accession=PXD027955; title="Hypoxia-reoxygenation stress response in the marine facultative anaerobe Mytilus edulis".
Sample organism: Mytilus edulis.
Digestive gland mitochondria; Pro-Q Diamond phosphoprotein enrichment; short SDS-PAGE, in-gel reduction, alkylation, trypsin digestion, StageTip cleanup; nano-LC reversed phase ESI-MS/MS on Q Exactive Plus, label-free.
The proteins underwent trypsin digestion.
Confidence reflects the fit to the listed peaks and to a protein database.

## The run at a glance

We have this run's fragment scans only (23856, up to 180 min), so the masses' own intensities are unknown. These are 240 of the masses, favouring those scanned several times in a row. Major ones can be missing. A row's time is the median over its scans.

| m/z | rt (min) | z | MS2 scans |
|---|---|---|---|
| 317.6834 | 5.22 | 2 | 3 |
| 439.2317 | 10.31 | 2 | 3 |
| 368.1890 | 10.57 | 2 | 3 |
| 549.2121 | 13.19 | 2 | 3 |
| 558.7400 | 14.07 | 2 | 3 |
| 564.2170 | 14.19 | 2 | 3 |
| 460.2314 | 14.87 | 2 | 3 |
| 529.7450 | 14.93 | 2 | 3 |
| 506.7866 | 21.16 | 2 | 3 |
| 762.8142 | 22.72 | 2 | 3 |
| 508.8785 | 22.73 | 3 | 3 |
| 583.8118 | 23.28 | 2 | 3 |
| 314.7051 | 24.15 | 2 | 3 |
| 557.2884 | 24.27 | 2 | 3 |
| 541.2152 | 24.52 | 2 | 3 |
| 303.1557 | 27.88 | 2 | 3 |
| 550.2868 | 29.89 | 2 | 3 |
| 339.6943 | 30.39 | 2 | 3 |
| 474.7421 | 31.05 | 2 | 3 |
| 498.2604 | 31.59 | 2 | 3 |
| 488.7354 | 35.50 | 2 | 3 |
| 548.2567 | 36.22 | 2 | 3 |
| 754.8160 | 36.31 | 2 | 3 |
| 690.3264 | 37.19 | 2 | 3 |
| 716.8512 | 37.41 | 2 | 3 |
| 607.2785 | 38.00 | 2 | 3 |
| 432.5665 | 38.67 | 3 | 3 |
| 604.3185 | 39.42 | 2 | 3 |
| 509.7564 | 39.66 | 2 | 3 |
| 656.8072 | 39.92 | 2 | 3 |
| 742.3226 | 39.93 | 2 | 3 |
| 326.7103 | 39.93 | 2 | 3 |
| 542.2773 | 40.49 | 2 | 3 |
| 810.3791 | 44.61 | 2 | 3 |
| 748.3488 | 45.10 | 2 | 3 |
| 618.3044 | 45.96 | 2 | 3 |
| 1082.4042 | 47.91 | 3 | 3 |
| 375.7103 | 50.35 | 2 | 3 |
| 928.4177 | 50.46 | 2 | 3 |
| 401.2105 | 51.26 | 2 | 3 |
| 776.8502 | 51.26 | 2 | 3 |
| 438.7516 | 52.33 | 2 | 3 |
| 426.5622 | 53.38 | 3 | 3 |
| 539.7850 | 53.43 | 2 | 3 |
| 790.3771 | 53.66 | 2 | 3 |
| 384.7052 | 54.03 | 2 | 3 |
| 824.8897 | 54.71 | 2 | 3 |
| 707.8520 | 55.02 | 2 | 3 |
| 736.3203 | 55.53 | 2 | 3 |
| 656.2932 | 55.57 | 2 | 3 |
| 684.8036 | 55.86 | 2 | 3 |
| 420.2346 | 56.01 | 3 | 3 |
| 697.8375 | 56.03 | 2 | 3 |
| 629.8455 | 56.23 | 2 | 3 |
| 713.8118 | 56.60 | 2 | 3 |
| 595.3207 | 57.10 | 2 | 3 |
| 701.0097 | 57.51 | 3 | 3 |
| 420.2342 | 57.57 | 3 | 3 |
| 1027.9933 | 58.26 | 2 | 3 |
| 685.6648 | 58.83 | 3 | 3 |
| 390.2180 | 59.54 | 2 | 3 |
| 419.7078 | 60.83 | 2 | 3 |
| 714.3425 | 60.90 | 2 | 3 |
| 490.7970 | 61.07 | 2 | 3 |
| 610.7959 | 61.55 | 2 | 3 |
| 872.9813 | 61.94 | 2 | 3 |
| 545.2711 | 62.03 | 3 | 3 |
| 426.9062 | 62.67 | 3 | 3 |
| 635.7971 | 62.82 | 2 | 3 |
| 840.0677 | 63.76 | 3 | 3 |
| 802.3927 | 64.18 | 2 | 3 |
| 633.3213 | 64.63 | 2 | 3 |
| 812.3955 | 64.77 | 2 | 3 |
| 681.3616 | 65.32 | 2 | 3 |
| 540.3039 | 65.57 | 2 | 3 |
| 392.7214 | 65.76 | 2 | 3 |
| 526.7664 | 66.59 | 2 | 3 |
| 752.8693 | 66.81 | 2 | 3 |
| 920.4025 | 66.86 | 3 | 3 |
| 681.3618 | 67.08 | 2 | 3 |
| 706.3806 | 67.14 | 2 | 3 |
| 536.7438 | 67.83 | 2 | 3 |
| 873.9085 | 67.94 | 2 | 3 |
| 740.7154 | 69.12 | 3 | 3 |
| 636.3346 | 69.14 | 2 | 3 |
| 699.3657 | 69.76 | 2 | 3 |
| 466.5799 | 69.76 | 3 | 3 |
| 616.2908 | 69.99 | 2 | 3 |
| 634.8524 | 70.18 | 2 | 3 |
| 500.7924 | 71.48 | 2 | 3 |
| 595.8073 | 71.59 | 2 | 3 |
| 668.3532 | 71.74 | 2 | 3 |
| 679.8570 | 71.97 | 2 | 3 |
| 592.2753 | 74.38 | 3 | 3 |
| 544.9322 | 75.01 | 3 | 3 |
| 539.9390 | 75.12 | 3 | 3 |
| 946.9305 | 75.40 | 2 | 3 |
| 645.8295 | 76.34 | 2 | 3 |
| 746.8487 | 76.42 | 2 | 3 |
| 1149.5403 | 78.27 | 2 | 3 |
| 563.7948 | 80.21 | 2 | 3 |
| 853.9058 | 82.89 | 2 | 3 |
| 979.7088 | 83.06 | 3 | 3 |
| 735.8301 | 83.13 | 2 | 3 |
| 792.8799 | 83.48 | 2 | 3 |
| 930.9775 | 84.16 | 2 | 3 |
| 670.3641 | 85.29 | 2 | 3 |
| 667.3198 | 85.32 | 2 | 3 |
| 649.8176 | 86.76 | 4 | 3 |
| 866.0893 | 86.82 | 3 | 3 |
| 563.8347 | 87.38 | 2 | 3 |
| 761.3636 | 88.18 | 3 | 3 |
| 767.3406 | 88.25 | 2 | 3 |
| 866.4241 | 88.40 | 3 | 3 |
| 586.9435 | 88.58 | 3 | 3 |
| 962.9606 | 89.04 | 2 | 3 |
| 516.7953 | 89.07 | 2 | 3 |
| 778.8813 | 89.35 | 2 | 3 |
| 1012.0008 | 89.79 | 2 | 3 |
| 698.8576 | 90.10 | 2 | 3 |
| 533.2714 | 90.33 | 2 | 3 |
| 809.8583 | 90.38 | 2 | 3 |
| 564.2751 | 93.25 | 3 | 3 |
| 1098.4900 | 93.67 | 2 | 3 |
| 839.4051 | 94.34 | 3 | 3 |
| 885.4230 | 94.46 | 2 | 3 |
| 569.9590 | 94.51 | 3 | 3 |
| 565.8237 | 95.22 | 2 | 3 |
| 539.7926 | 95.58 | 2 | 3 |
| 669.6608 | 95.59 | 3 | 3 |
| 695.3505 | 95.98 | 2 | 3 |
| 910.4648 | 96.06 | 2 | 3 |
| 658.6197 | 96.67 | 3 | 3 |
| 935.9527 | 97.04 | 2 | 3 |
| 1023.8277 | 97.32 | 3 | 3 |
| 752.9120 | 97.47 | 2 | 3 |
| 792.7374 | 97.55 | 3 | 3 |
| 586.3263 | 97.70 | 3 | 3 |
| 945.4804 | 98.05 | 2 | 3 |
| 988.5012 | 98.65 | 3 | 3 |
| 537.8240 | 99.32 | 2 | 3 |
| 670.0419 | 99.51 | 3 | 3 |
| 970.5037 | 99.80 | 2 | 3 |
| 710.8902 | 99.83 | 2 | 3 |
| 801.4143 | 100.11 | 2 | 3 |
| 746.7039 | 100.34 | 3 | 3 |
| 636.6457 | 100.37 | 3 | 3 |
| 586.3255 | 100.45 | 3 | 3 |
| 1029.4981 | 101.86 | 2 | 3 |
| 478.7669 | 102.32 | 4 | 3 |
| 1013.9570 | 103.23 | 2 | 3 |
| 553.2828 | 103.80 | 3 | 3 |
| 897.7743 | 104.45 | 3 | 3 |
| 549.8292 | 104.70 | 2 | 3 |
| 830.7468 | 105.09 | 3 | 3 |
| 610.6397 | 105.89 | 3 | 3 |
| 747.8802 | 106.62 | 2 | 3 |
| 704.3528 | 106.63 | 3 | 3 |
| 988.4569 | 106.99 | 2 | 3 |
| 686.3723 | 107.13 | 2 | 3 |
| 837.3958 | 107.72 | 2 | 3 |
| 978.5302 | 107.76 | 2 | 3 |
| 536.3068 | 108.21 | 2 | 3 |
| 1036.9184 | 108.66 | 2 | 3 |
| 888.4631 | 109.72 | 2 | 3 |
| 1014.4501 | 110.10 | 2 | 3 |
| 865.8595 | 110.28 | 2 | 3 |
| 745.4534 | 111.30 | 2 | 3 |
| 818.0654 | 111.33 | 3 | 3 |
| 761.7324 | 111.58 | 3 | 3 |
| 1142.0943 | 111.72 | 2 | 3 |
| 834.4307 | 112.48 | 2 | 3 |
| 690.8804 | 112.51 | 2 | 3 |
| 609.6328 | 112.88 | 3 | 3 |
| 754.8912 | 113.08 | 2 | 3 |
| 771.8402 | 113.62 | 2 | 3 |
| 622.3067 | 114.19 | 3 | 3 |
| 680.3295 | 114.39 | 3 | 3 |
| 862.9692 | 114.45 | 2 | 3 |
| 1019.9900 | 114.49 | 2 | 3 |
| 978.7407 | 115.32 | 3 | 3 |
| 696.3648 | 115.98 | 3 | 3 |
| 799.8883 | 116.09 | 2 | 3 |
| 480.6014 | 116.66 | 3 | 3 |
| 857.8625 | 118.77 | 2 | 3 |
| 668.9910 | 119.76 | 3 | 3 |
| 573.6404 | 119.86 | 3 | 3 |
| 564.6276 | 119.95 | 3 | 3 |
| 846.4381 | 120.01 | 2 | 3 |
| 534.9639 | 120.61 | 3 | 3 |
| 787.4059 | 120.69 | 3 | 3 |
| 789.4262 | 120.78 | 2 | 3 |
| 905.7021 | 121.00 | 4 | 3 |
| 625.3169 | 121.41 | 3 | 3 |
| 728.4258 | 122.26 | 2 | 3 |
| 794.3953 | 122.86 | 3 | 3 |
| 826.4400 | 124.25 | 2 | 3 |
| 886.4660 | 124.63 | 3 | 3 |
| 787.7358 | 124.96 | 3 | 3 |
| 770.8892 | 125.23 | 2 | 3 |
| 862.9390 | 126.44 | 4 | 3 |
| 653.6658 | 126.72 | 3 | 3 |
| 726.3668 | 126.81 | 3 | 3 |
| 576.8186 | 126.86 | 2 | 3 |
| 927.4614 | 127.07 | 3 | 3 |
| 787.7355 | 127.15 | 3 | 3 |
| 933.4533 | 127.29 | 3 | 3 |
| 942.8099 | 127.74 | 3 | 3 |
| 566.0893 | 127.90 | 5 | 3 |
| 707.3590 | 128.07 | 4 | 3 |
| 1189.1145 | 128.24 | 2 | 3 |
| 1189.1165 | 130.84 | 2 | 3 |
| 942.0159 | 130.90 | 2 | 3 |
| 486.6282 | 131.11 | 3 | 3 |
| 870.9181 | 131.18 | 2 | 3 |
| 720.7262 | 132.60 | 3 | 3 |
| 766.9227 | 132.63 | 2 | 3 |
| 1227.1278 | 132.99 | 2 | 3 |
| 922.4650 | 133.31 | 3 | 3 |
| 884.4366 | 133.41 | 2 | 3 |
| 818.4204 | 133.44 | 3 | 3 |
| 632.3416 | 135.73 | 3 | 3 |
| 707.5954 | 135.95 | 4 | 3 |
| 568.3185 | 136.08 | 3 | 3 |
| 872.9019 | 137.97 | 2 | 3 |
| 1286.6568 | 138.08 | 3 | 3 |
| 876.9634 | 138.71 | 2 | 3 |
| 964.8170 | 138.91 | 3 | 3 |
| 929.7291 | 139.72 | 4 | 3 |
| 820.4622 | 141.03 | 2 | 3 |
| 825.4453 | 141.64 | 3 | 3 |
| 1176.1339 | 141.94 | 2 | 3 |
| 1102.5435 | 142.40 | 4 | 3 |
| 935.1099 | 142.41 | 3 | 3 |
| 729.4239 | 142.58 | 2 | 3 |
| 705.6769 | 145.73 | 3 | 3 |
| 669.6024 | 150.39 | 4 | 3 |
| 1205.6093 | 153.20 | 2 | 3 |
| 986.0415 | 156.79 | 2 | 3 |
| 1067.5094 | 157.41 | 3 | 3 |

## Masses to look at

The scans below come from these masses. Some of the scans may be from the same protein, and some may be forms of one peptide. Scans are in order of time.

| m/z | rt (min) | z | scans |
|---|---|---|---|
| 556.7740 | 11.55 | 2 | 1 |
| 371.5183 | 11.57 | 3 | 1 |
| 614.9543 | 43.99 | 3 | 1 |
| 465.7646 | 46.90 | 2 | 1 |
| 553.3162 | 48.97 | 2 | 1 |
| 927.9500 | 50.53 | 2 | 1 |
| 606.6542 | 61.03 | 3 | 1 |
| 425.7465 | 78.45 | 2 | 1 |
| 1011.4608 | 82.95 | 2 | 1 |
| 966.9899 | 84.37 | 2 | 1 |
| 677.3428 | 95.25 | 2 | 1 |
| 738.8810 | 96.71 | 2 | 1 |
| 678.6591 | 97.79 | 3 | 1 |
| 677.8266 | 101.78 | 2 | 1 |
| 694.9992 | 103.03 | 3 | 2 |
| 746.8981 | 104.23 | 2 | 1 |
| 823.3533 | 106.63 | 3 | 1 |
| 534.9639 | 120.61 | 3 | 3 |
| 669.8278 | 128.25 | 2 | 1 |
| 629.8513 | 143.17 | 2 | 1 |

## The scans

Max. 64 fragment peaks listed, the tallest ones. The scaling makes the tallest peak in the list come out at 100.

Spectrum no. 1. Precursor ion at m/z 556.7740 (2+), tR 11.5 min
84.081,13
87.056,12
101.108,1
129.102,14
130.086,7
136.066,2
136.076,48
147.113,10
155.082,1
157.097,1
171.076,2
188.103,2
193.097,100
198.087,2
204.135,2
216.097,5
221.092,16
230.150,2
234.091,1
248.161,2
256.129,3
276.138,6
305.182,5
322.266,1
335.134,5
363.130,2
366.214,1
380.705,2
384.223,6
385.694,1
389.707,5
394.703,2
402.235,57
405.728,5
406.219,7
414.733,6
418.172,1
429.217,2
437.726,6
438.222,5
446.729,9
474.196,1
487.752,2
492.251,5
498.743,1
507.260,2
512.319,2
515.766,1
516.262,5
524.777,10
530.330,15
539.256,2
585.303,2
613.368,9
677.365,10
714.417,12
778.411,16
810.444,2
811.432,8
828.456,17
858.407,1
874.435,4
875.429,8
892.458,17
What each peak is: 193.097 (a2) | 402.235 (y4) | 136.076 (immonium Y) | 828.456 (y8-CH4SO) | 892.458 (y8) | 221.092 (b2) | 778.411 (y7) | 530.330 (y5) | 129.102 (y1-H2O) | 84.081 (immonium K-NH3) | 87.056 (immonium N) | 714.417 (y7-CH4SO) | 147.113 (y1) | 677.365 (y6) | 524.777 (precursor-CH4SO++) | 613.368 (y6-CH4SO) | 446.729 (y8++) | 875.429 (y8-NH3) | 130.086 (y1-NH3) | 384.223 (y4-H2O) | 414.733 (y8-CH4SO++) | 437.726 (y8-H2O++) | 276.138 (internal M[Oxidation]K) | 216.097 (internal NT) | 335.134 (b3) | 389.707 (y7++) | 305.182 (y3) | 438.222 (y8-NH3++) | 874.435 (y8-H2O) | 256.129 (internal PGT) | 230.150 (y2-H2O) | 248.161 (y2) | 512.319 (y5-H2O) | 188.103 (internal NT-CO) | 198.087 (internal NT-H2O) | 380.705 (y7-H2O++) | 155.082 (internal PG) | 418.172 (b4-H2O) | 101.108 (immonium K)
Top hit: GYNTM[Oxidation]KPGTK (prob. 0.99)
From: DUOX (MEDL_49121, A0A8S3TS27)

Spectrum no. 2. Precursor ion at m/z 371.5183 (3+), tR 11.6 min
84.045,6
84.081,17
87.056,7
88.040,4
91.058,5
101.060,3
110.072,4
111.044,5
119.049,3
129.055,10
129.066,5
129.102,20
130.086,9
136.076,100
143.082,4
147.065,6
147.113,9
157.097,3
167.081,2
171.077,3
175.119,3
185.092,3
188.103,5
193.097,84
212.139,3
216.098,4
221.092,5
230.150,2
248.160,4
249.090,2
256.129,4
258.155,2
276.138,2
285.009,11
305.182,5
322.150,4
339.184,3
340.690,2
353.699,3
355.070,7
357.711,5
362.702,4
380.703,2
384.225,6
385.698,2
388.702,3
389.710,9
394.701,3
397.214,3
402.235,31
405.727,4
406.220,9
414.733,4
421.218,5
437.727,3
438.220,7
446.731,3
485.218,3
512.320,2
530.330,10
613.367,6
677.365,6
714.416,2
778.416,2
The same neutral mass as scan 1, at another charge and at about the same time. The peaks in common include scan 1's y2, y3, y4, y5, y6, y7, y7++ and y8++.
What each peak is: 136.076 (immonium Y) | 193.097 (a2) | 402.235 (y4) | 129.102 (y1-H2O) | 84.081 (immonium K-NH3) | 530.330 (y5) | 389.710 (y7++) | 147.113 (y1) | 130.086 (y1-NH3) | 438.220 (y8-NH3++) | 87.056 (immonium N) | 677.365 (y6) | 613.367 (y6-CH4SO) | 384.225 (y4-H2O) | 188.103 (internal NT-CO) | 357.711 (y7-CH4SO++) | 221.092 (b2) | 305.182 (y3) | 256.129 (internal PGT) | 248.160 (y2) | 216.098 (internal NT) | 414.733 (y8-CH4SO++) | 446.731 (y8++) | 437.727 (y8-H2O++) | 339.184 (y6++) | 380.703 (y7-H2O++) | 778.416 (y7) | 230.150 (y2-H2O) | 249.090 (internal TM[Oxidation]) | 512.320 (y5-H2O) | 276.138 (internal M[Oxidation]K) | 714.416 (y7-CH4SO)
Top hit: GYNTM[Oxidation]KPGTK (prob. 0.99)
From: DUOX (MEDL_49121, A0A8S3TS27)

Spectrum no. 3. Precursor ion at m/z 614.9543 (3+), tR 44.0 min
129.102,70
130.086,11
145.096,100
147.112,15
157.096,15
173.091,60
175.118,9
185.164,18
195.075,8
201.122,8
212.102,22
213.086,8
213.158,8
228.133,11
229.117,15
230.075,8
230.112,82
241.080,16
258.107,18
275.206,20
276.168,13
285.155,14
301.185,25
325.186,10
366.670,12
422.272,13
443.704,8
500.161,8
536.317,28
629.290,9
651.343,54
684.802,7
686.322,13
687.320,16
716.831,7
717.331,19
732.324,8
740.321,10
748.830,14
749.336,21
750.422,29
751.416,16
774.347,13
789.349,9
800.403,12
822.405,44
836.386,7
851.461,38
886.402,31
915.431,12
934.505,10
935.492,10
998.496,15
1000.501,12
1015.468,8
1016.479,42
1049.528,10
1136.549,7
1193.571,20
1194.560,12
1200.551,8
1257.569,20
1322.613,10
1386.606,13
What each peak is: 145.096 (a2) | 230.112 (b3) | 129.102 (y1-H2O) | 173.091 (b2) | 651.343 (y5) | 851.461 (y7) | 536.317 (y4) | 212.102 (b3-H2O) | 749.336 (y13-H2O++ M+1) | 1193.571 (y11-CH4SO) | 1257.569 (y11) | 275.206 (y2) | 258.107 (internal QE) | 157.096 (internal GV) | 998.496 (y8) | 147.112 (y1) | 285.155 (internal GVQ) | 748.830 (y13-H2O++) | 276.168 (internal FK) | 422.272 (y3) | 1386.606 (y12) | 228.133 (internal VQ) | 130.086 (y1-NH3) | 1049.528 (y9-CH4SO) | 1322.613 (y12-CH4SO) | 629.290 (y11++) | 230.075 (internal DN) | 201.122 (internal TV) | 1200.551 (y10) | 1136.549 (y10-CH4SO) | 684.802 (y12-H2O++)
Top hit: TAGVQEGSDM[Oxidation]TVDNFKK (prob. 0.99)
From: DUOX (MEDL_49121, A0A8S3TS27)

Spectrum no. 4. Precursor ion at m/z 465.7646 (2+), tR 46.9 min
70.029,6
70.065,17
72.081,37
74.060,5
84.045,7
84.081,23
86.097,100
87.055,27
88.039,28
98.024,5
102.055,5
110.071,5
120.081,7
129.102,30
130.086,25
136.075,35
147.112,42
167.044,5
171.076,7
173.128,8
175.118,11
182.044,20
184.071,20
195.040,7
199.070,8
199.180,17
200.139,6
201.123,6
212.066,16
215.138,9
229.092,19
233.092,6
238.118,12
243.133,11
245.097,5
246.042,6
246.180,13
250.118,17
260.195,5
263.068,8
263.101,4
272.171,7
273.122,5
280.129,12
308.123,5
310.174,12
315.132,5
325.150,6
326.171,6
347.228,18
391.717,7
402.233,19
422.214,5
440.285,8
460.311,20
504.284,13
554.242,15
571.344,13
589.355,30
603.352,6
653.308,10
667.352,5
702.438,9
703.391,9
What each peak is: 86.097 (immonium L/I) | 147.112 (y1) | 72.081 (immonium V) | 589.355 (y5) | 129.102 (y1-H2O) | 87.055 (a1) | 130.086 (y1-NH3) | 84.081 (immonium K-NH3) | 460.311 (y4) | 229.092 (b2) | 347.228 (y3) | 212.066 (b2-NH3) | 246.180 (y2) | 571.344 (y5-H2O) | 243.133 (internal IE) | 702.438 (y6) | 215.138 (internal IT) | 173.128 (internal TV-CO) | 84.045 (immonium E-H2O) | 325.150 (b3-NH3) | 201.123 (internal TV) | 102.055 (immonium E) | 74.060 (immonium T)
Top hit: NNIEITVK (prob. 0.99)
From: DUOX (MEDL_49121, A0A8S3TS27)

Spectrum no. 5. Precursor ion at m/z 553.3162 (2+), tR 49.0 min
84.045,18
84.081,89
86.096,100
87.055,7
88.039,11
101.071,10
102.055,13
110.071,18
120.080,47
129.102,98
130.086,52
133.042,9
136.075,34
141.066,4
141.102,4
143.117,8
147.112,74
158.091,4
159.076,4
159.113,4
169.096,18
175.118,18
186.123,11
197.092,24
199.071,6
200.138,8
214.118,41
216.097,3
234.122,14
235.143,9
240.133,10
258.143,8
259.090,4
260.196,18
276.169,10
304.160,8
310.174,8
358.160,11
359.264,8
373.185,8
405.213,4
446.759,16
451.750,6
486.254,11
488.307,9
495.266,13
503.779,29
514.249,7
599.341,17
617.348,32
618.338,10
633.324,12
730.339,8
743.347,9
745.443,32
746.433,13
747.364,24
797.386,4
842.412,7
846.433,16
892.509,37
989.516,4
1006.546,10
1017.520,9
What each peak is: 86.096 (immonium L/I) | 129.102 (y1-H2O) | 84.081 (immonium K-NH3) | 147.112 (y1) | 130.086 (y1-NH3) | 120.080 (immonium F) | 214.118 (b2) | 892.509 (y7) | 745.443 (y6) | 617.348 (y5) | 503.779 (y8++) | 747.364 (b6) | 197.092 (b2-NH3) | 260.196 (y2) | 84.045 (immonium E-H2O) | 599.341 (y5-H2O) | 846.433 (b7) | 446.759 (y7++) | 495.266 (y8-NH3++) | 102.055 (immonium E) | 358.160 (internal EEV) | 486.254 (internal KEEV) | 186.123 (a2) | 240.133 (internal KE-H2O) | 276.169 (internal FK) | 1006.546 (y8) | 488.307 (y4) | 258.143 (internal KE) | 359.264 (y3) | 730.339 (b6-NH3) | 87.055 (immonium N) | 259.090 (internal EE) | 405.213 (internal FKE)
Top hit: VNFKEEVIK (prob. 0.99)
From: DUOX (MEDL_49121, A0A8S3TS27)

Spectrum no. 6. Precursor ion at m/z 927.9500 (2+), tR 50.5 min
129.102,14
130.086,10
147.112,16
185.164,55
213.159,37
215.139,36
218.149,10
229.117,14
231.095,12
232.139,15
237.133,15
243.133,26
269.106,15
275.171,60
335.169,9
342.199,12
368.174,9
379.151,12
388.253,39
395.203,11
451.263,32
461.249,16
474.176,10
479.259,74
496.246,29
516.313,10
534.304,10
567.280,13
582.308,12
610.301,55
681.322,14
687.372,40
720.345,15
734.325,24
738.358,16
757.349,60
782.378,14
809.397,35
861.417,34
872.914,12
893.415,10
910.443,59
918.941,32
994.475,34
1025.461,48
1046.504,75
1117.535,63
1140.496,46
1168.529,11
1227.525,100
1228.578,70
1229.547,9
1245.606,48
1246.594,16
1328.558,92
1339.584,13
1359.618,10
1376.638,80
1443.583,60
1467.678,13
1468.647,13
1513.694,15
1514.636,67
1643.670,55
What each peak is: 1376.638 (y13) | 1046.504 (y10) | 479.259 (b4) | 1228.578 (y12-NH3) | 1117.535 (y11) | 757.349 (y14++) | 275.171 (y3) | 185.164 (internal IV-CO) | 610.301 (b5) | 1245.606 (y12) | 687.372 (y7) | 388.253 (y4) | 213.159 (internal IV) | 215.139 (a2) | 809.397 (b7) | 994.475 (b9) | 861.417 (y8) | 918.941 (precursor-H2O++) | 451.263 (a4) | 243.133 (b2) | 734.325 (b13++) | 147.112 (y1) | 461.249 (b4-H2O) | 738.358 (b6) | 237.133 (internal VH) | 720.345 (b6-H2O) | 1513.694 (y14) | 269.106 (internal HM) | 129.102 (y1-H2O) | 1339.584 (b12) | 342.199 (b3) | 582.308 (a5) | 1168.529 (b10) | 1359.618 (y13-NH3) | 474.176 (internal QC[Propionamide]GN) | 516.313 (y5) | 218.149 (y2) | 130.086 (y1-NH3) | 368.174 (internal VHM)
Top hit: EIVHMQAGQC[Propionamide]GNQIGAK (prob. 0.90)
From: Tubulin beta chain (MEDL_13752, A0A8S3QW63)

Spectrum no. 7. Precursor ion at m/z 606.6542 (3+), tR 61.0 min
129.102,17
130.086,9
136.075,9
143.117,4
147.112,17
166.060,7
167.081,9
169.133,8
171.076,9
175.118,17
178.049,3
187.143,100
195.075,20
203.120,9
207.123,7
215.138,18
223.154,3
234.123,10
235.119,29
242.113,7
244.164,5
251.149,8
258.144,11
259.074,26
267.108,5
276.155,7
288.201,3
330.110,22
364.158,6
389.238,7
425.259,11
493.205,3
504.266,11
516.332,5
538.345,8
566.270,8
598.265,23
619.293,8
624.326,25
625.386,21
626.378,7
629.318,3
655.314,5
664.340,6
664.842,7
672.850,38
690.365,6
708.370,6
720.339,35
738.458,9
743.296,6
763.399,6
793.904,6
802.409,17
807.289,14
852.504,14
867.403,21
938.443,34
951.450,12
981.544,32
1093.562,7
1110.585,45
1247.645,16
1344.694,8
What each peak is: 187.143 (a2) | 1110.585 (y9) | 672.850 (y11++) | 981.544 (y8) | 235.119 (internal PH) | 624.326 (y10++) | 215.138 (b2) | 802.409 (y14++) | 175.118 (y1) | 1247.645 (y10) | 852.504 (y7) | 425.259 (y3) | 738.458 (y6) | 1344.694 (y11) | 251.149 (internal LH) | 538.345 (y4) | 207.123 (internal PH-CO) | 1093.562 (y9-NH3) | 664.842 (y11-NH3++ M+1) | 664.340 (y11-NH3++) | 793.904 (y14-NH3++) | 708.370 (b7) | 364.158 (internal PHE) | 267.108 (internal HE) | 493.205 (internal PHEE) | 288.201 (y2) | 223.154 (internal LH-CO)
Top hit: TLTSAPHEENLSLHIR (prob. 0.99)
From: DUOX (MEDL_49121, A0A8S3TS27)

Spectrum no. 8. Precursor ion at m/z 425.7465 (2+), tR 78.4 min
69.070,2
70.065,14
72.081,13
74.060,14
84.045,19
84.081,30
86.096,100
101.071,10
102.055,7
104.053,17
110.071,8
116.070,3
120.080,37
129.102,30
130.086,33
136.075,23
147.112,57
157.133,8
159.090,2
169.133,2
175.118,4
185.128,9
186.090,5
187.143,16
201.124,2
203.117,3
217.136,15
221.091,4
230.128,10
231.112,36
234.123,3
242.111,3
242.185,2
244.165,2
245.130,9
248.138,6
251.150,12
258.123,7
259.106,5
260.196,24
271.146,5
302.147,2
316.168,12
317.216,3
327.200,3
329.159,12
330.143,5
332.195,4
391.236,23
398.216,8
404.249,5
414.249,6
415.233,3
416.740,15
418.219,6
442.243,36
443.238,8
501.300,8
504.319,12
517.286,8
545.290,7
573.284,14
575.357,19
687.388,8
What each peak is: 86.096 (immonium L/I) | 147.112 (y1) | 120.080 (immonium F) | 442.243 (b4-H2O) | 130.086 (y1-NH3) | 129.102 (y1-H2O) | 84.081 (immonium K-NH3) | 260.196 (y2) | 391.236 (y3) | 575.357 (y5) | 84.045 (immonium Q-NH3) | 104.053 (immonium M) | 416.740 (precursor-H2O++) | 217.136 (internal LM-CO) | 573.284 (b5-H2O) | 329.159 (b3-H2O) | 504.319 (y4) | 316.168 (internal ALM) | 101.071 (a1) | 245.130 (internal LM) | 185.128 (internal AL) | 157.133 (internal AL-CO) | 258.123 (b2-H2O) | 248.138 (a2) | 330.143 (b3-NH3) | 259.106 (b2-NH3) | 332.195 (internal FAL) | 242.185 (y2-H2O)
Top hit: QFALMIK (prob. 0.99)
From: DUOX (MEDL_49121, A0A8S3TS27)

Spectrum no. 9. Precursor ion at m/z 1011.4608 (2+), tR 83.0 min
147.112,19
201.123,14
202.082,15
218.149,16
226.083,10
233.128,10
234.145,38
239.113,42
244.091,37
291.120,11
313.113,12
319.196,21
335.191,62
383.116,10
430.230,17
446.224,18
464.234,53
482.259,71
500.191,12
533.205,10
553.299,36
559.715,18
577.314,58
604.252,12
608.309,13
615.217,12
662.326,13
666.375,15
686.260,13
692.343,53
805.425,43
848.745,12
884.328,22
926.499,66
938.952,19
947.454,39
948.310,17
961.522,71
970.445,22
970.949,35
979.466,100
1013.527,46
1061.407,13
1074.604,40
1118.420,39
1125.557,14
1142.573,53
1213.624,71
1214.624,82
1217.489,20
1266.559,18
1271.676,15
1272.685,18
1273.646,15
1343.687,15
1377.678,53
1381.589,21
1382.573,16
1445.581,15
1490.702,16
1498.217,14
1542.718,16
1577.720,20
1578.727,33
What each peak is: 979.466 (precursor-CH4SO++) | 961.522 (y9) | 335.191 (y3) | 577.314 (y5) | 464.234 (y4) | 692.343 (y6) | 805.425 (y7) | 239.113 (b2) | 1074.604 (y10) | 1118.420 (b10) | 234.145 (y2) | 1217.489 (b11) | 147.112 (y1) | 559.715 (b10++) | 446.224 (y4-H2O) | 948.310 (b8) | 1445.581 (b13) | 1061.407 (b9) | 686.260 (b6) | 500.191 (b4) | 615.217 (b5)
Top hit: HTNM[Oxidation]DAM[Oxidation]DLGVLDIETSK (prob. 0.99)
From: DUOX (MEDL_49121, A0A8S3TS27)
Probable co-eluting peptide: LSNESNYAESPYLAYTAK, charge 2, m/z 1010.98; its peaks: 201.123 (b2) | 218.149 (y2) | 319.196 (y3) | 482.259 (y4) | 553.299 (y5) | 666.375 (y6) | 926.499 (y8) | 1013.527 (y9) | 1142.573 (y10) | 1490.702 (y13)

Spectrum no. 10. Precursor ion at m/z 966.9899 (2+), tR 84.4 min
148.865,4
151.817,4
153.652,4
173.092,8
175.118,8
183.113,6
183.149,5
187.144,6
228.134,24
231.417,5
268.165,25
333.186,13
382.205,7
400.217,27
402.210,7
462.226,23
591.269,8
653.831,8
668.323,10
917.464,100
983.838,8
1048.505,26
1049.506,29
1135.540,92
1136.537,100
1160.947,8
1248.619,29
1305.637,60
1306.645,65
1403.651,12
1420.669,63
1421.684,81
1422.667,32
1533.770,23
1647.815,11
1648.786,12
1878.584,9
What each peak is: 917.464 (y8) | 1136.537 (y10 M+1) | 1135.540 (y10) | 1421.684 (y13 M+1) | 1306.645 (y12 M+1) | 1420.669 (y13) | 1305.637 (y12) | 1248.619 (y11) | 1049.506 (y9 M+1) | 400.217 (b4) | 1048.505 (y9) | 268.165 (b3-H2O) | 228.134 (internal LN) | 462.226 (y4) | 333.186 (y3) | 1403.651 (y13-NH3) | 668.323 (b7-NH3) | 173.092 (b2) | 175.118 (y1) | 591.269 (y5) | 382.205 (b4-H2O)
Top hit: ATLNLDGISMPTKEEGTR (prob. 0.99)
From: DUOX (MEDL_49121, A0A8S3TS27)

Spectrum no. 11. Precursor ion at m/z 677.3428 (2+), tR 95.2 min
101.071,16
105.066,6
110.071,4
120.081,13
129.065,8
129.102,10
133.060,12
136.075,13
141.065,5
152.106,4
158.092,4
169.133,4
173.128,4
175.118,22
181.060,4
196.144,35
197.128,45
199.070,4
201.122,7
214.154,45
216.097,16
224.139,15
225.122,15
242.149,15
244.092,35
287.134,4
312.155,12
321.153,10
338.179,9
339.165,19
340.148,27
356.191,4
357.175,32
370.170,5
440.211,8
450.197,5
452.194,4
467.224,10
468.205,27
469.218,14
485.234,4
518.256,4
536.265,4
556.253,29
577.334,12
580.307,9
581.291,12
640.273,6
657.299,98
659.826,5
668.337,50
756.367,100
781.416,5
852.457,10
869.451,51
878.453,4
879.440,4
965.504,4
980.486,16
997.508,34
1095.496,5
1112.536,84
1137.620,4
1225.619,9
What each peak is: 756.367 (y6) | 657.299 (y5) | 1112.536 (y9) | 869.451 (y7) | 668.337 (precursor-H2O++) | 214.154 (a2) | 244.092 (internal DQ) | 997.508 (y8) | 357.175 (b3) | 556.253 (y4) | 468.205 (b4-NH3) | 340.148 (b3-NH3) | 175.118 (y1) | 339.165 (b3-H2O) | 980.486 (y8-NH3) | 101.071 (a1) | 216.097 (internal DQ-CO) | 224.139 (b2-H2O) | 225.122 (b2-NH3) | 242.149 (b2) | 469.218 (y3) | 136.075 (immonium Y) | 581.291 (b5-NH3) | 467.224 (b4-H2O) | 321.153 (y2-NH3) | 1225.619 (y10) | 580.307 (b5-H2O) | 338.179 (y2) | 201.122 (internal VT) | 640.273 (y5-NH3) | 370.170 (y6-NH3++) | 485.234 (b4) | 173.128 (internal VT-CO) | 158.092 (y1-NH3) | 452.194 (y3-NH3)
Top hit: QLDQLVTSMYR (prob. 0.99)
From: DUOX (MEDL_49121, A0A8S3TS27)

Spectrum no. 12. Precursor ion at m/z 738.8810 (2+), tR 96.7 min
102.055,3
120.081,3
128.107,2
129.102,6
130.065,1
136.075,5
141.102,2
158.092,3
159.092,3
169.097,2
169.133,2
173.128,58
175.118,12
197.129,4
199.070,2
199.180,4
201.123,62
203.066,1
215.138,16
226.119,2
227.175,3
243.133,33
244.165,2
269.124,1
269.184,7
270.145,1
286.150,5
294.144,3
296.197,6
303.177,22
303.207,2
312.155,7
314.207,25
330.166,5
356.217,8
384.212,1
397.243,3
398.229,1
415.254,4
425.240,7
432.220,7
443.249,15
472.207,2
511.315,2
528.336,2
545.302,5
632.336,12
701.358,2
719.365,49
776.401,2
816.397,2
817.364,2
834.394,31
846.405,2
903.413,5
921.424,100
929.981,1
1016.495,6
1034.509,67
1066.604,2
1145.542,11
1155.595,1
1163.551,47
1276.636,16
What each peak is: 921.424 (y8) | 1034.509 (y9) | 201.123 (b2) | 173.128 (a2) | 719.365 (y6) | 1163.551 (y10) | 243.133 (internal LE) | 834.394 (y7) | 314.207 (b3) | 303.177 (y2) | 1276.636 (y11) | 215.138 (internal LE-CO) | 443.249 (b4) | 632.336 (y5) | 175.118 (y1) | 1145.542 (y10-H2O) | 356.217 (internal LLE) | 432.220 (y3) | 312.155 (internal ELS-H2O) | 425.240 (b4-H2O) | 1016.495 (y9-H2O) | 296.197 (b3-H2O) | 903.413 (y8-H2O) | 545.302 (y4) | 330.166 (internal ELS) | 286.150 (y2-NH3) | 199.180 (internal LL-CO) | 415.254 (a4) | 102.055 (immonium E) | 227.175 (internal LL) | 158.092 (y1-NH3) | 701.358 (y6-H2O) | 817.364 (y7-NH3) | 203.066 (internal SD)
Top hit: SLLELSDSSLEQR (prob. 0.99)
From: DUOX (MEDL_49121, A0A8S3TS27)

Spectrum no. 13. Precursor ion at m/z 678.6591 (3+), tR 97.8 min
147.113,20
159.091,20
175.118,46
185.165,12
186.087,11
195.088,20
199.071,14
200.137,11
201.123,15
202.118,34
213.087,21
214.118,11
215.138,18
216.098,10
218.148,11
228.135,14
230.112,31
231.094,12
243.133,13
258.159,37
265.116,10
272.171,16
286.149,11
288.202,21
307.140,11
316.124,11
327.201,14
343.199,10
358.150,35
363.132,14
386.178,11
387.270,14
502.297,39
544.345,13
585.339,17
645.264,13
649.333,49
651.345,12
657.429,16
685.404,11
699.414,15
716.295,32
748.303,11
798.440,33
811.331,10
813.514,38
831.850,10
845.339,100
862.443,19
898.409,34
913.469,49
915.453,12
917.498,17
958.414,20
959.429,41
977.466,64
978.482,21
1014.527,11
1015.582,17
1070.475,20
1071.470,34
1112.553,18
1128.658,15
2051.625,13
What each peak is: 845.339 (b8) | 977.466 (y8) | 649.333 (y5) | 913.469 (y8-CH4SO) | 175.118 (y1) | 502.297 (y4) | 358.150 (b3) | 798.440 (y7-CH4SO) | 716.295 (b7) | 288.202 (y2) | 195.088 (b2) | 862.443 (y7) | 387.270 (y3) | 645.264 (b6)
Top hit: GHYTEGAELVDNVM[Oxidation]DVIR (prob. 0.99)
From: a variant or close relative of Tubulin beta chain (MEDL_13752, A0A8S3QW63)

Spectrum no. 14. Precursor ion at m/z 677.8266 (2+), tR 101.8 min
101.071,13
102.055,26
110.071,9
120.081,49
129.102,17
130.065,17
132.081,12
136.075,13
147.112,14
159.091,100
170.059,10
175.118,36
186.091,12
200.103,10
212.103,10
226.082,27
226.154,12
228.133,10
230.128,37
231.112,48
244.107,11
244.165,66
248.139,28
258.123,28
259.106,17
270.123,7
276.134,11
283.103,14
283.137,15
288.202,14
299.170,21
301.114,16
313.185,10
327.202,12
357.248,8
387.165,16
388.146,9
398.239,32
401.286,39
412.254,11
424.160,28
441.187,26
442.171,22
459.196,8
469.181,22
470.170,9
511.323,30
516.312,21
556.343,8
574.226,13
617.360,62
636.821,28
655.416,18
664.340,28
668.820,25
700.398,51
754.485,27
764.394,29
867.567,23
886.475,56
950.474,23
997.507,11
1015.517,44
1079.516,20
What each peak is: 159.091 (immonium W) | 617.360 (y5) | 886.475 (y7-CH4SO) | 700.398 (y6-CH4SO) | 120.081 (immonium F) | 1015.517 (y8-CH4SO) | 401.286 (y3) | 175.118 (y1) | 764.394 (y6) | 248.139 (a2) | 258.123 (b2-H2O) | 102.055 (immonium E) | 668.820 (precursor-H2O++) | 950.474 (y7) | 516.312 (y4) | 1079.516 (y8) | 259.106 (b2-NH3) | 387.165 (b3-H2O) | 288.202 (y2) | 101.071 (a1) | 574.226 (b4-NH3) | 276.134 (b2) | 388.146 (b3-NH3)
Top hit: QFEWM[Oxidation]TDIIR (prob. 0.99)
From: DUOX (MEDL_49121, A0A8S3TS27)

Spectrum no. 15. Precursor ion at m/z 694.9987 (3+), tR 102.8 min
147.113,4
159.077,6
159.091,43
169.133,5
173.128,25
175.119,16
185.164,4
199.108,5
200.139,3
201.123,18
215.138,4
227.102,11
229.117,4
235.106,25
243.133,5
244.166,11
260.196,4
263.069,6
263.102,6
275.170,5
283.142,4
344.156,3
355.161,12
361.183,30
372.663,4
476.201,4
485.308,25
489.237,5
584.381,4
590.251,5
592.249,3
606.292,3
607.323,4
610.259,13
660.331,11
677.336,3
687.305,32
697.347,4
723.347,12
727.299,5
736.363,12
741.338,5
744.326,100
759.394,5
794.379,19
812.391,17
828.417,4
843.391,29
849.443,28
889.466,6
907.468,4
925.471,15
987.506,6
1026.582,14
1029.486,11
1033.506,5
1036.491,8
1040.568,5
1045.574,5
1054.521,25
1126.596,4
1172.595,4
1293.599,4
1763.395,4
What each peak is: 744.326 (y7) | 159.091 (immonium W) | 687.305 (y6) | 361.183 (y3) | 843.391 (y8) | 1054.521 (b9) | 794.379 (b7-H2O) | 812.391 (b7) | 175.119 (y1) | 925.471 (b8) | 610.259 (b5-H2O) | 723.347 (b6-H2O) | 227.102 (b2) | 1029.486 (y9) | 590.251 (y5) | 243.133 (internal IE) | 727.299 (y7-NH3) | 199.108 (a2) | 907.468 (b8-H2O) | 215.138 (internal IE-CO) | 372.663 (y7++) | 344.156 (y6++)
Top hit: EPHTYLAIEWVGPNDGER (prob. 0.99)
From: DUOX (MEDL_49121, A0A8S3TS27)

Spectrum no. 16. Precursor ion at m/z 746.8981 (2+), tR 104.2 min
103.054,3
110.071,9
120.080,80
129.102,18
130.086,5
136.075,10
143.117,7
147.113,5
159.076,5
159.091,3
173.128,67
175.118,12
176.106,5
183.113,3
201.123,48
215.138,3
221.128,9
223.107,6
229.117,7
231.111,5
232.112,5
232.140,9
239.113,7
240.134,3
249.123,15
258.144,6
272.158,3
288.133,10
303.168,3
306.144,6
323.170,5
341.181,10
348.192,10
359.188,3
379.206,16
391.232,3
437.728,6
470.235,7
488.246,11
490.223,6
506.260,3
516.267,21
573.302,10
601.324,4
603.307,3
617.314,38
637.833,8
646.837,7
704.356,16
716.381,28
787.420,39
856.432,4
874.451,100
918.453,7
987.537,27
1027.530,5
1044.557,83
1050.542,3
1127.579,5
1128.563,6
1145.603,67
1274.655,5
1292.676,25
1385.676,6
What each peak is: 874.451 (y8) | 1044.557 (y10) | 120.080 (immonium F) | 173.128 (a2) | 1145.603 (y11) | 201.123 (b2) | 787.420 (y7) | 617.314 (y5) | 716.381 (y6) | 987.537 (y9) | 1292.676 (y12) | 516.267 (y4) | 379.206 (y3) | 249.123 (internal FT) | 175.118 (y1) | 488.246 (b5-H2O) | 348.192 (b3) | 573.302 (y11++) | 288.133 (internal FTG-H2O) | 221.128 (internal FT-CO) | 232.140 (y2) | 110.071 (immonium H) | 637.833 (y12-H2O++) | 646.837 (y12++) | 239.113 (internal TH) | 258.144 (internal GLS) | 306.144 (internal FTG) | 437.728 (y8++) | 1027.530 (y10-NH3) | 1274.655 (y12-H2O) | 231.111 (internal FT-H2O) | 159.076 (internal TG) | 183.113 (b2-H2O) | 272.158 (internal TGL) | 506.260 (b5) | 240.134 (internal GLS-H2O)
Top hit: SLFTGLSAVTHFGR (prob. 0.99)
From: DUOX (MEDL_49121, A0A8S3TS27)

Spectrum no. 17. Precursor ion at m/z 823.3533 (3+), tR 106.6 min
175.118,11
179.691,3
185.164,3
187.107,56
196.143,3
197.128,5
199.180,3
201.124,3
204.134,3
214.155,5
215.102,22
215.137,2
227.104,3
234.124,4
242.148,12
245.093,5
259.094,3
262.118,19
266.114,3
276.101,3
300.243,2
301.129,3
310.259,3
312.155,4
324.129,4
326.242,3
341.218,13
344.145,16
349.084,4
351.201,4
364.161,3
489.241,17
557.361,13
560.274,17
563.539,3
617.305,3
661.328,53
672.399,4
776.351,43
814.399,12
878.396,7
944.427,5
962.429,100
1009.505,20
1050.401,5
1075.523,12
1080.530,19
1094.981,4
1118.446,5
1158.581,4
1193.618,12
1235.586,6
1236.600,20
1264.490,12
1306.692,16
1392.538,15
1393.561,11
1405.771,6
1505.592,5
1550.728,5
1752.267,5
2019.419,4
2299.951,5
What each peak is: 962.429 (y8) | 187.107 (a2) | 661.328 (y6) | 776.351 (y7) | 215.102 (b2) | 560.274 (y5) | 489.241 (y4) | 344.145 (b3) | 1392.538 (b12) | 1264.490 (b11) | 242.148 (internal QI) | 1075.523 (y9) | 175.118 (y1) | 944.427 (y8-H2O) | 214.155 (internal QI-CO) | 1550.728 (y13-CH4SO) | 324.129 (internal GEH) | 276.101 (internal M[Oxidation]Q) | 301.129 (internal HY)
Top hit: DVEADGEHYTM[Oxidation]QIWDTAGQER via the M+1 peak (prob. 0.98)
From: small monomeric GTPase (MEDL_65875, A0A8S3VE28)

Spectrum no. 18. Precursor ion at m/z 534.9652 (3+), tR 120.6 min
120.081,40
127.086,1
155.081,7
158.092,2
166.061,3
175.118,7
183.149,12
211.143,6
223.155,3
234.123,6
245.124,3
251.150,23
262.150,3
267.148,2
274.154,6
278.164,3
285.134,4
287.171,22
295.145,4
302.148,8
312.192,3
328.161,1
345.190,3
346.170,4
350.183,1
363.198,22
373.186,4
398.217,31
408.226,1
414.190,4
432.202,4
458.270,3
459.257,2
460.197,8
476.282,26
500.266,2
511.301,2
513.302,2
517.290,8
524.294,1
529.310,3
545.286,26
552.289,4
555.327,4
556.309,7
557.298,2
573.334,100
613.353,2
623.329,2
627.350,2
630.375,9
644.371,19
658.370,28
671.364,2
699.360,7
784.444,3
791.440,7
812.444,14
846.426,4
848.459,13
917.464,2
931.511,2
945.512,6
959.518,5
What each peak is: 573.334 (y5) | 120.081 (immonium F) | 398.217 (b3) | 658.370 (b5) | 545.286 (b4) | 476.282 (y4) | 251.150 (b2) | 363.198 (y3) | 287.171 (y5++) | 644.371 (y6) | 812.444 (b7) | 848.459 (y8) | 183.149 (internal IP-CO) | 630.375 (a5) | 517.290 (a4) | 302.148 (internal PGF) | 155.081 (internal PG) | 175.118 (y1) | 791.440 (y7) | 556.309 (y5-NH3) | 211.143 (internal IP) | 945.512 (y9) | 959.518 (b8) | 285.134 (internal HF) | 555.327 (y5-H2O) | 432.202 (internal HFF) | 295.145 (internal FF) | 346.170 (y3-NH3) | 373.186 (internal PGFA) | 312.192 (internal PLT) | 345.190 (y3-H2O) | 245.124 (y2-NH3) | 262.150 (y2) | 223.155 (a2) | 458.270 (y4-H2O) | 278.164 (y5-H2O++) | 784.444 (a7) | 931.511 (a8) | 267.148 (internal FF-CO) | 158.092 (y1-NH3) | 627.350 (y6-NH3) | 671.364 (b12++) | 459.257 (y4-NH3) | 127.086 (internal PG-CO) | 408.226 (internal FFI)
Top hit: LHFFIPGFAPLTSR (prob. 0.99)
From: Tubulin beta chain (MEDL_13752, A0A8S3QW63)

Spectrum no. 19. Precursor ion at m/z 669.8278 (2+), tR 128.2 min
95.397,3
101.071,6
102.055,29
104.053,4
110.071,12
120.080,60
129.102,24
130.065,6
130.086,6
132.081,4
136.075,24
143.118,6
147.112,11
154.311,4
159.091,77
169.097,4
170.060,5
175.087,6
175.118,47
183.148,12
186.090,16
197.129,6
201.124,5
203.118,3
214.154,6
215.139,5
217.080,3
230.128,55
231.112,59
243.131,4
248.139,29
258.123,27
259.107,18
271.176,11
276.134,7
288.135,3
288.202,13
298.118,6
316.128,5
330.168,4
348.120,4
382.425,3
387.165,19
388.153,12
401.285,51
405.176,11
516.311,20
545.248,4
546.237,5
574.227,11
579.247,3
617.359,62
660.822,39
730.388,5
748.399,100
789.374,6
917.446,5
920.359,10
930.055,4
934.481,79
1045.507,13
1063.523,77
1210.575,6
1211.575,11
Against scan 14, the neutral mass is about 16.00 Da lighter. Recurring here: that scan's b2, y1, y2, y3, y4 and y5. Shifted by that mass: scan 14's y6 to 748.399, y7 to 934.481, y8 to 1063.523.
What each peak is: 748.399 (y6) | 934.481 (y7) | 159.091 (immonium W) | 1063.523 (y8) | 617.359 (y5) | 120.080 (immonium F) | 401.285 (y3) | 175.118 (y1) | 660.822 (precursor-H2O++) | 248.139 (a2) | 102.055 (immonium E) | 258.123 (b2-H2O) | 516.311 (y4) | 387.165 (b3-H2O) | 259.107 (b2-NH3) | 288.202 (y2) | 1045.507 (y8-H2O) | 388.153 (b3-NH3) | 574.227 (b4-NH3) | 405.176 (b3) | 271.176 (y2-NH3) | 920.359 (b7-H2O) | 276.134 (b2) | 101.071 (a1) | 298.118 (internal EW-H2O) | 917.446 (y7-NH3) | 730.388 (y6-H2O) | 316.128 (internal EW) | 348.120 (internal MTD) | 330.168 (internal TDI) | 104.053 (immonium M) | 217.080 (internal TD) | 288.135 (internal EW-CO)
Top hit: QFEWMTDIIR (prob. 0.99)
From: DUOX (MEDL_49121, A0A8S3TS27)

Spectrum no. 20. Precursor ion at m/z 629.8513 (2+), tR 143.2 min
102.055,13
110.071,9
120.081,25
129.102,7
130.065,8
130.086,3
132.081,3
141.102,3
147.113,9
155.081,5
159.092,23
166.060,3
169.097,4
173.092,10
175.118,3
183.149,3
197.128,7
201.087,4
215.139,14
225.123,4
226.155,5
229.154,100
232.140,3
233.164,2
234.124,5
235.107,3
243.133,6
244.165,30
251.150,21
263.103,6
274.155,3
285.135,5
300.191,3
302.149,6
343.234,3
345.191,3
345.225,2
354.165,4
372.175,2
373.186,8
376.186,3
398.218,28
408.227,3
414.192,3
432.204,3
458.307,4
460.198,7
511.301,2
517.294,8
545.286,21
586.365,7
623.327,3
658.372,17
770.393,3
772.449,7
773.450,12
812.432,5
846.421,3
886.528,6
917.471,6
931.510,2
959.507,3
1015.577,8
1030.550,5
Relative to scan 18, this peptide measures about 344.19 Da lighter. Recurring here: scan 18's b2, b3, b4, b5 and b8. Shifted by that mass: scan 18's y5 to 229.154 (y2 here), y6 to 300.191 (y3 here).
What each peak is: 229.154 (y2) | 398.218 (b3) | 120.081 (immonium F) | 545.286 (b4) | 251.150 (b2) | 658.372 (b5) | 110.071 (immonium H) | 373.186 (internal PGFA) | 517.294 (a4) | 302.149 (internal PGF) | 285.135 (internal HF) | 155.081 (internal PG) | 1030.550 (b9) | 169.097 (internal AP) | 432.204 (internal HFF) | 959.507 (b8) | 300.191 (y3) | 141.102 (internal AP-CO) | 408.227 (internal FFI)
Top hit: LHFFIPGFAPL (prob. 0.99)
From: Tubulin beta chain (MEDL_13752, A0A8S3QW63)

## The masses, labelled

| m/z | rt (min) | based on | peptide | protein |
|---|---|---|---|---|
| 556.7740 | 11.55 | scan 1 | GYNTM[Oxidation]KPGTK | DUOX (A0A8S3TS27) |
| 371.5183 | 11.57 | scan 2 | GYNTM[Oxidation]KPGTK | DUOX (A0A8S3TS27) |
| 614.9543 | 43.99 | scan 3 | TAGVQEGSDM[Oxidation]TVDNFKK | DUOX (A0A8S3TS27) |
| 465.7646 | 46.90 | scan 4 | NNIEITVK | DUOX (A0A8S3TS27) |
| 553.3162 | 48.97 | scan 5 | VNFKEEVIK | DUOX (A0A8S3TS27) |
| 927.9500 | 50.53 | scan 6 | EIVHMQAGQC[Propionamide]GNQIGAK | Tubulin beta chain (A0A8S3QW63) |
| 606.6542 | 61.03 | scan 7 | TLTSAPHEENLSLHIR | DUOX (A0A8S3TS27) |
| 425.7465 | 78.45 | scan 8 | QFALMIK | DUOX (A0A8S3TS27) |
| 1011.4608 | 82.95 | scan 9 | HTNM[Oxidation]DAM[Oxidation]DLGVLDIETSK | DUOX (A0A8S3TS27) |
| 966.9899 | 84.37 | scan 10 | ATLNLDGISMPTKEEGTR | DUOX (A0A8S3TS27) |
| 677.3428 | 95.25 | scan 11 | QLDQLVTSMYR | DUOX (A0A8S3TS27) |
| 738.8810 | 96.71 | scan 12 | SLLELSDSSLEQR | DUOX (A0A8S3TS27) |
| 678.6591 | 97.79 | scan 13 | GHYTEGAELVDNVM[Oxidation]DVIR | a variant or close relative of Tubulin beta chain (A0A8S3QW63) |
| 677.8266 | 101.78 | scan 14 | QFEWM[Oxidation]TDIIR | DUOX (A0A8S3TS27) |
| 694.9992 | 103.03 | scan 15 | EPHTYLAIEWVGPNDGER | DUOX (A0A8S3TS27) |
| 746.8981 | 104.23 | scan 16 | SLFTGLSAVTHFGR | DUOX (A0A8S3TS27) |
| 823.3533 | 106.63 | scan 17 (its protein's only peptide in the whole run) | DVEADGEHYTM[Oxidation]QIWDTAGQER via the M+1 peak | small monomeric GTPase (A0A8S3VE28) (rests on one peptide) |
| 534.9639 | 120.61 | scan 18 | LHFFIPGFAPLTSR | Tubulin beta chain (A0A8S3QW63) |
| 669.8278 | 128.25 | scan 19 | QFEWMTDIIR | DUOX (A0A8S3TS27) |
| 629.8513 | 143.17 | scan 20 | LHFFIPGFAPL | Tubulin beta chain (A0A8S3QW63) |

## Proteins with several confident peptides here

- Scans 1, 2, 3, 4, 5, 7, 8, 9, 10, 11, 12, 14, 15, 16 and 19: 13 peptides of DUOX (MEDL_49121, A0A8S3TS27). These scans cover residues 160-177, 269-277, 304-321, 401-448, 462-479, 496-505, 771-778, 822-837, 929-938 and 983-996 of its 1052 residues.
- Scans 6, 13, 18 and 20: 4 peptides of Tubulin beta chain (MEDL_13752, A0A8S3QW63) or of its close relatives.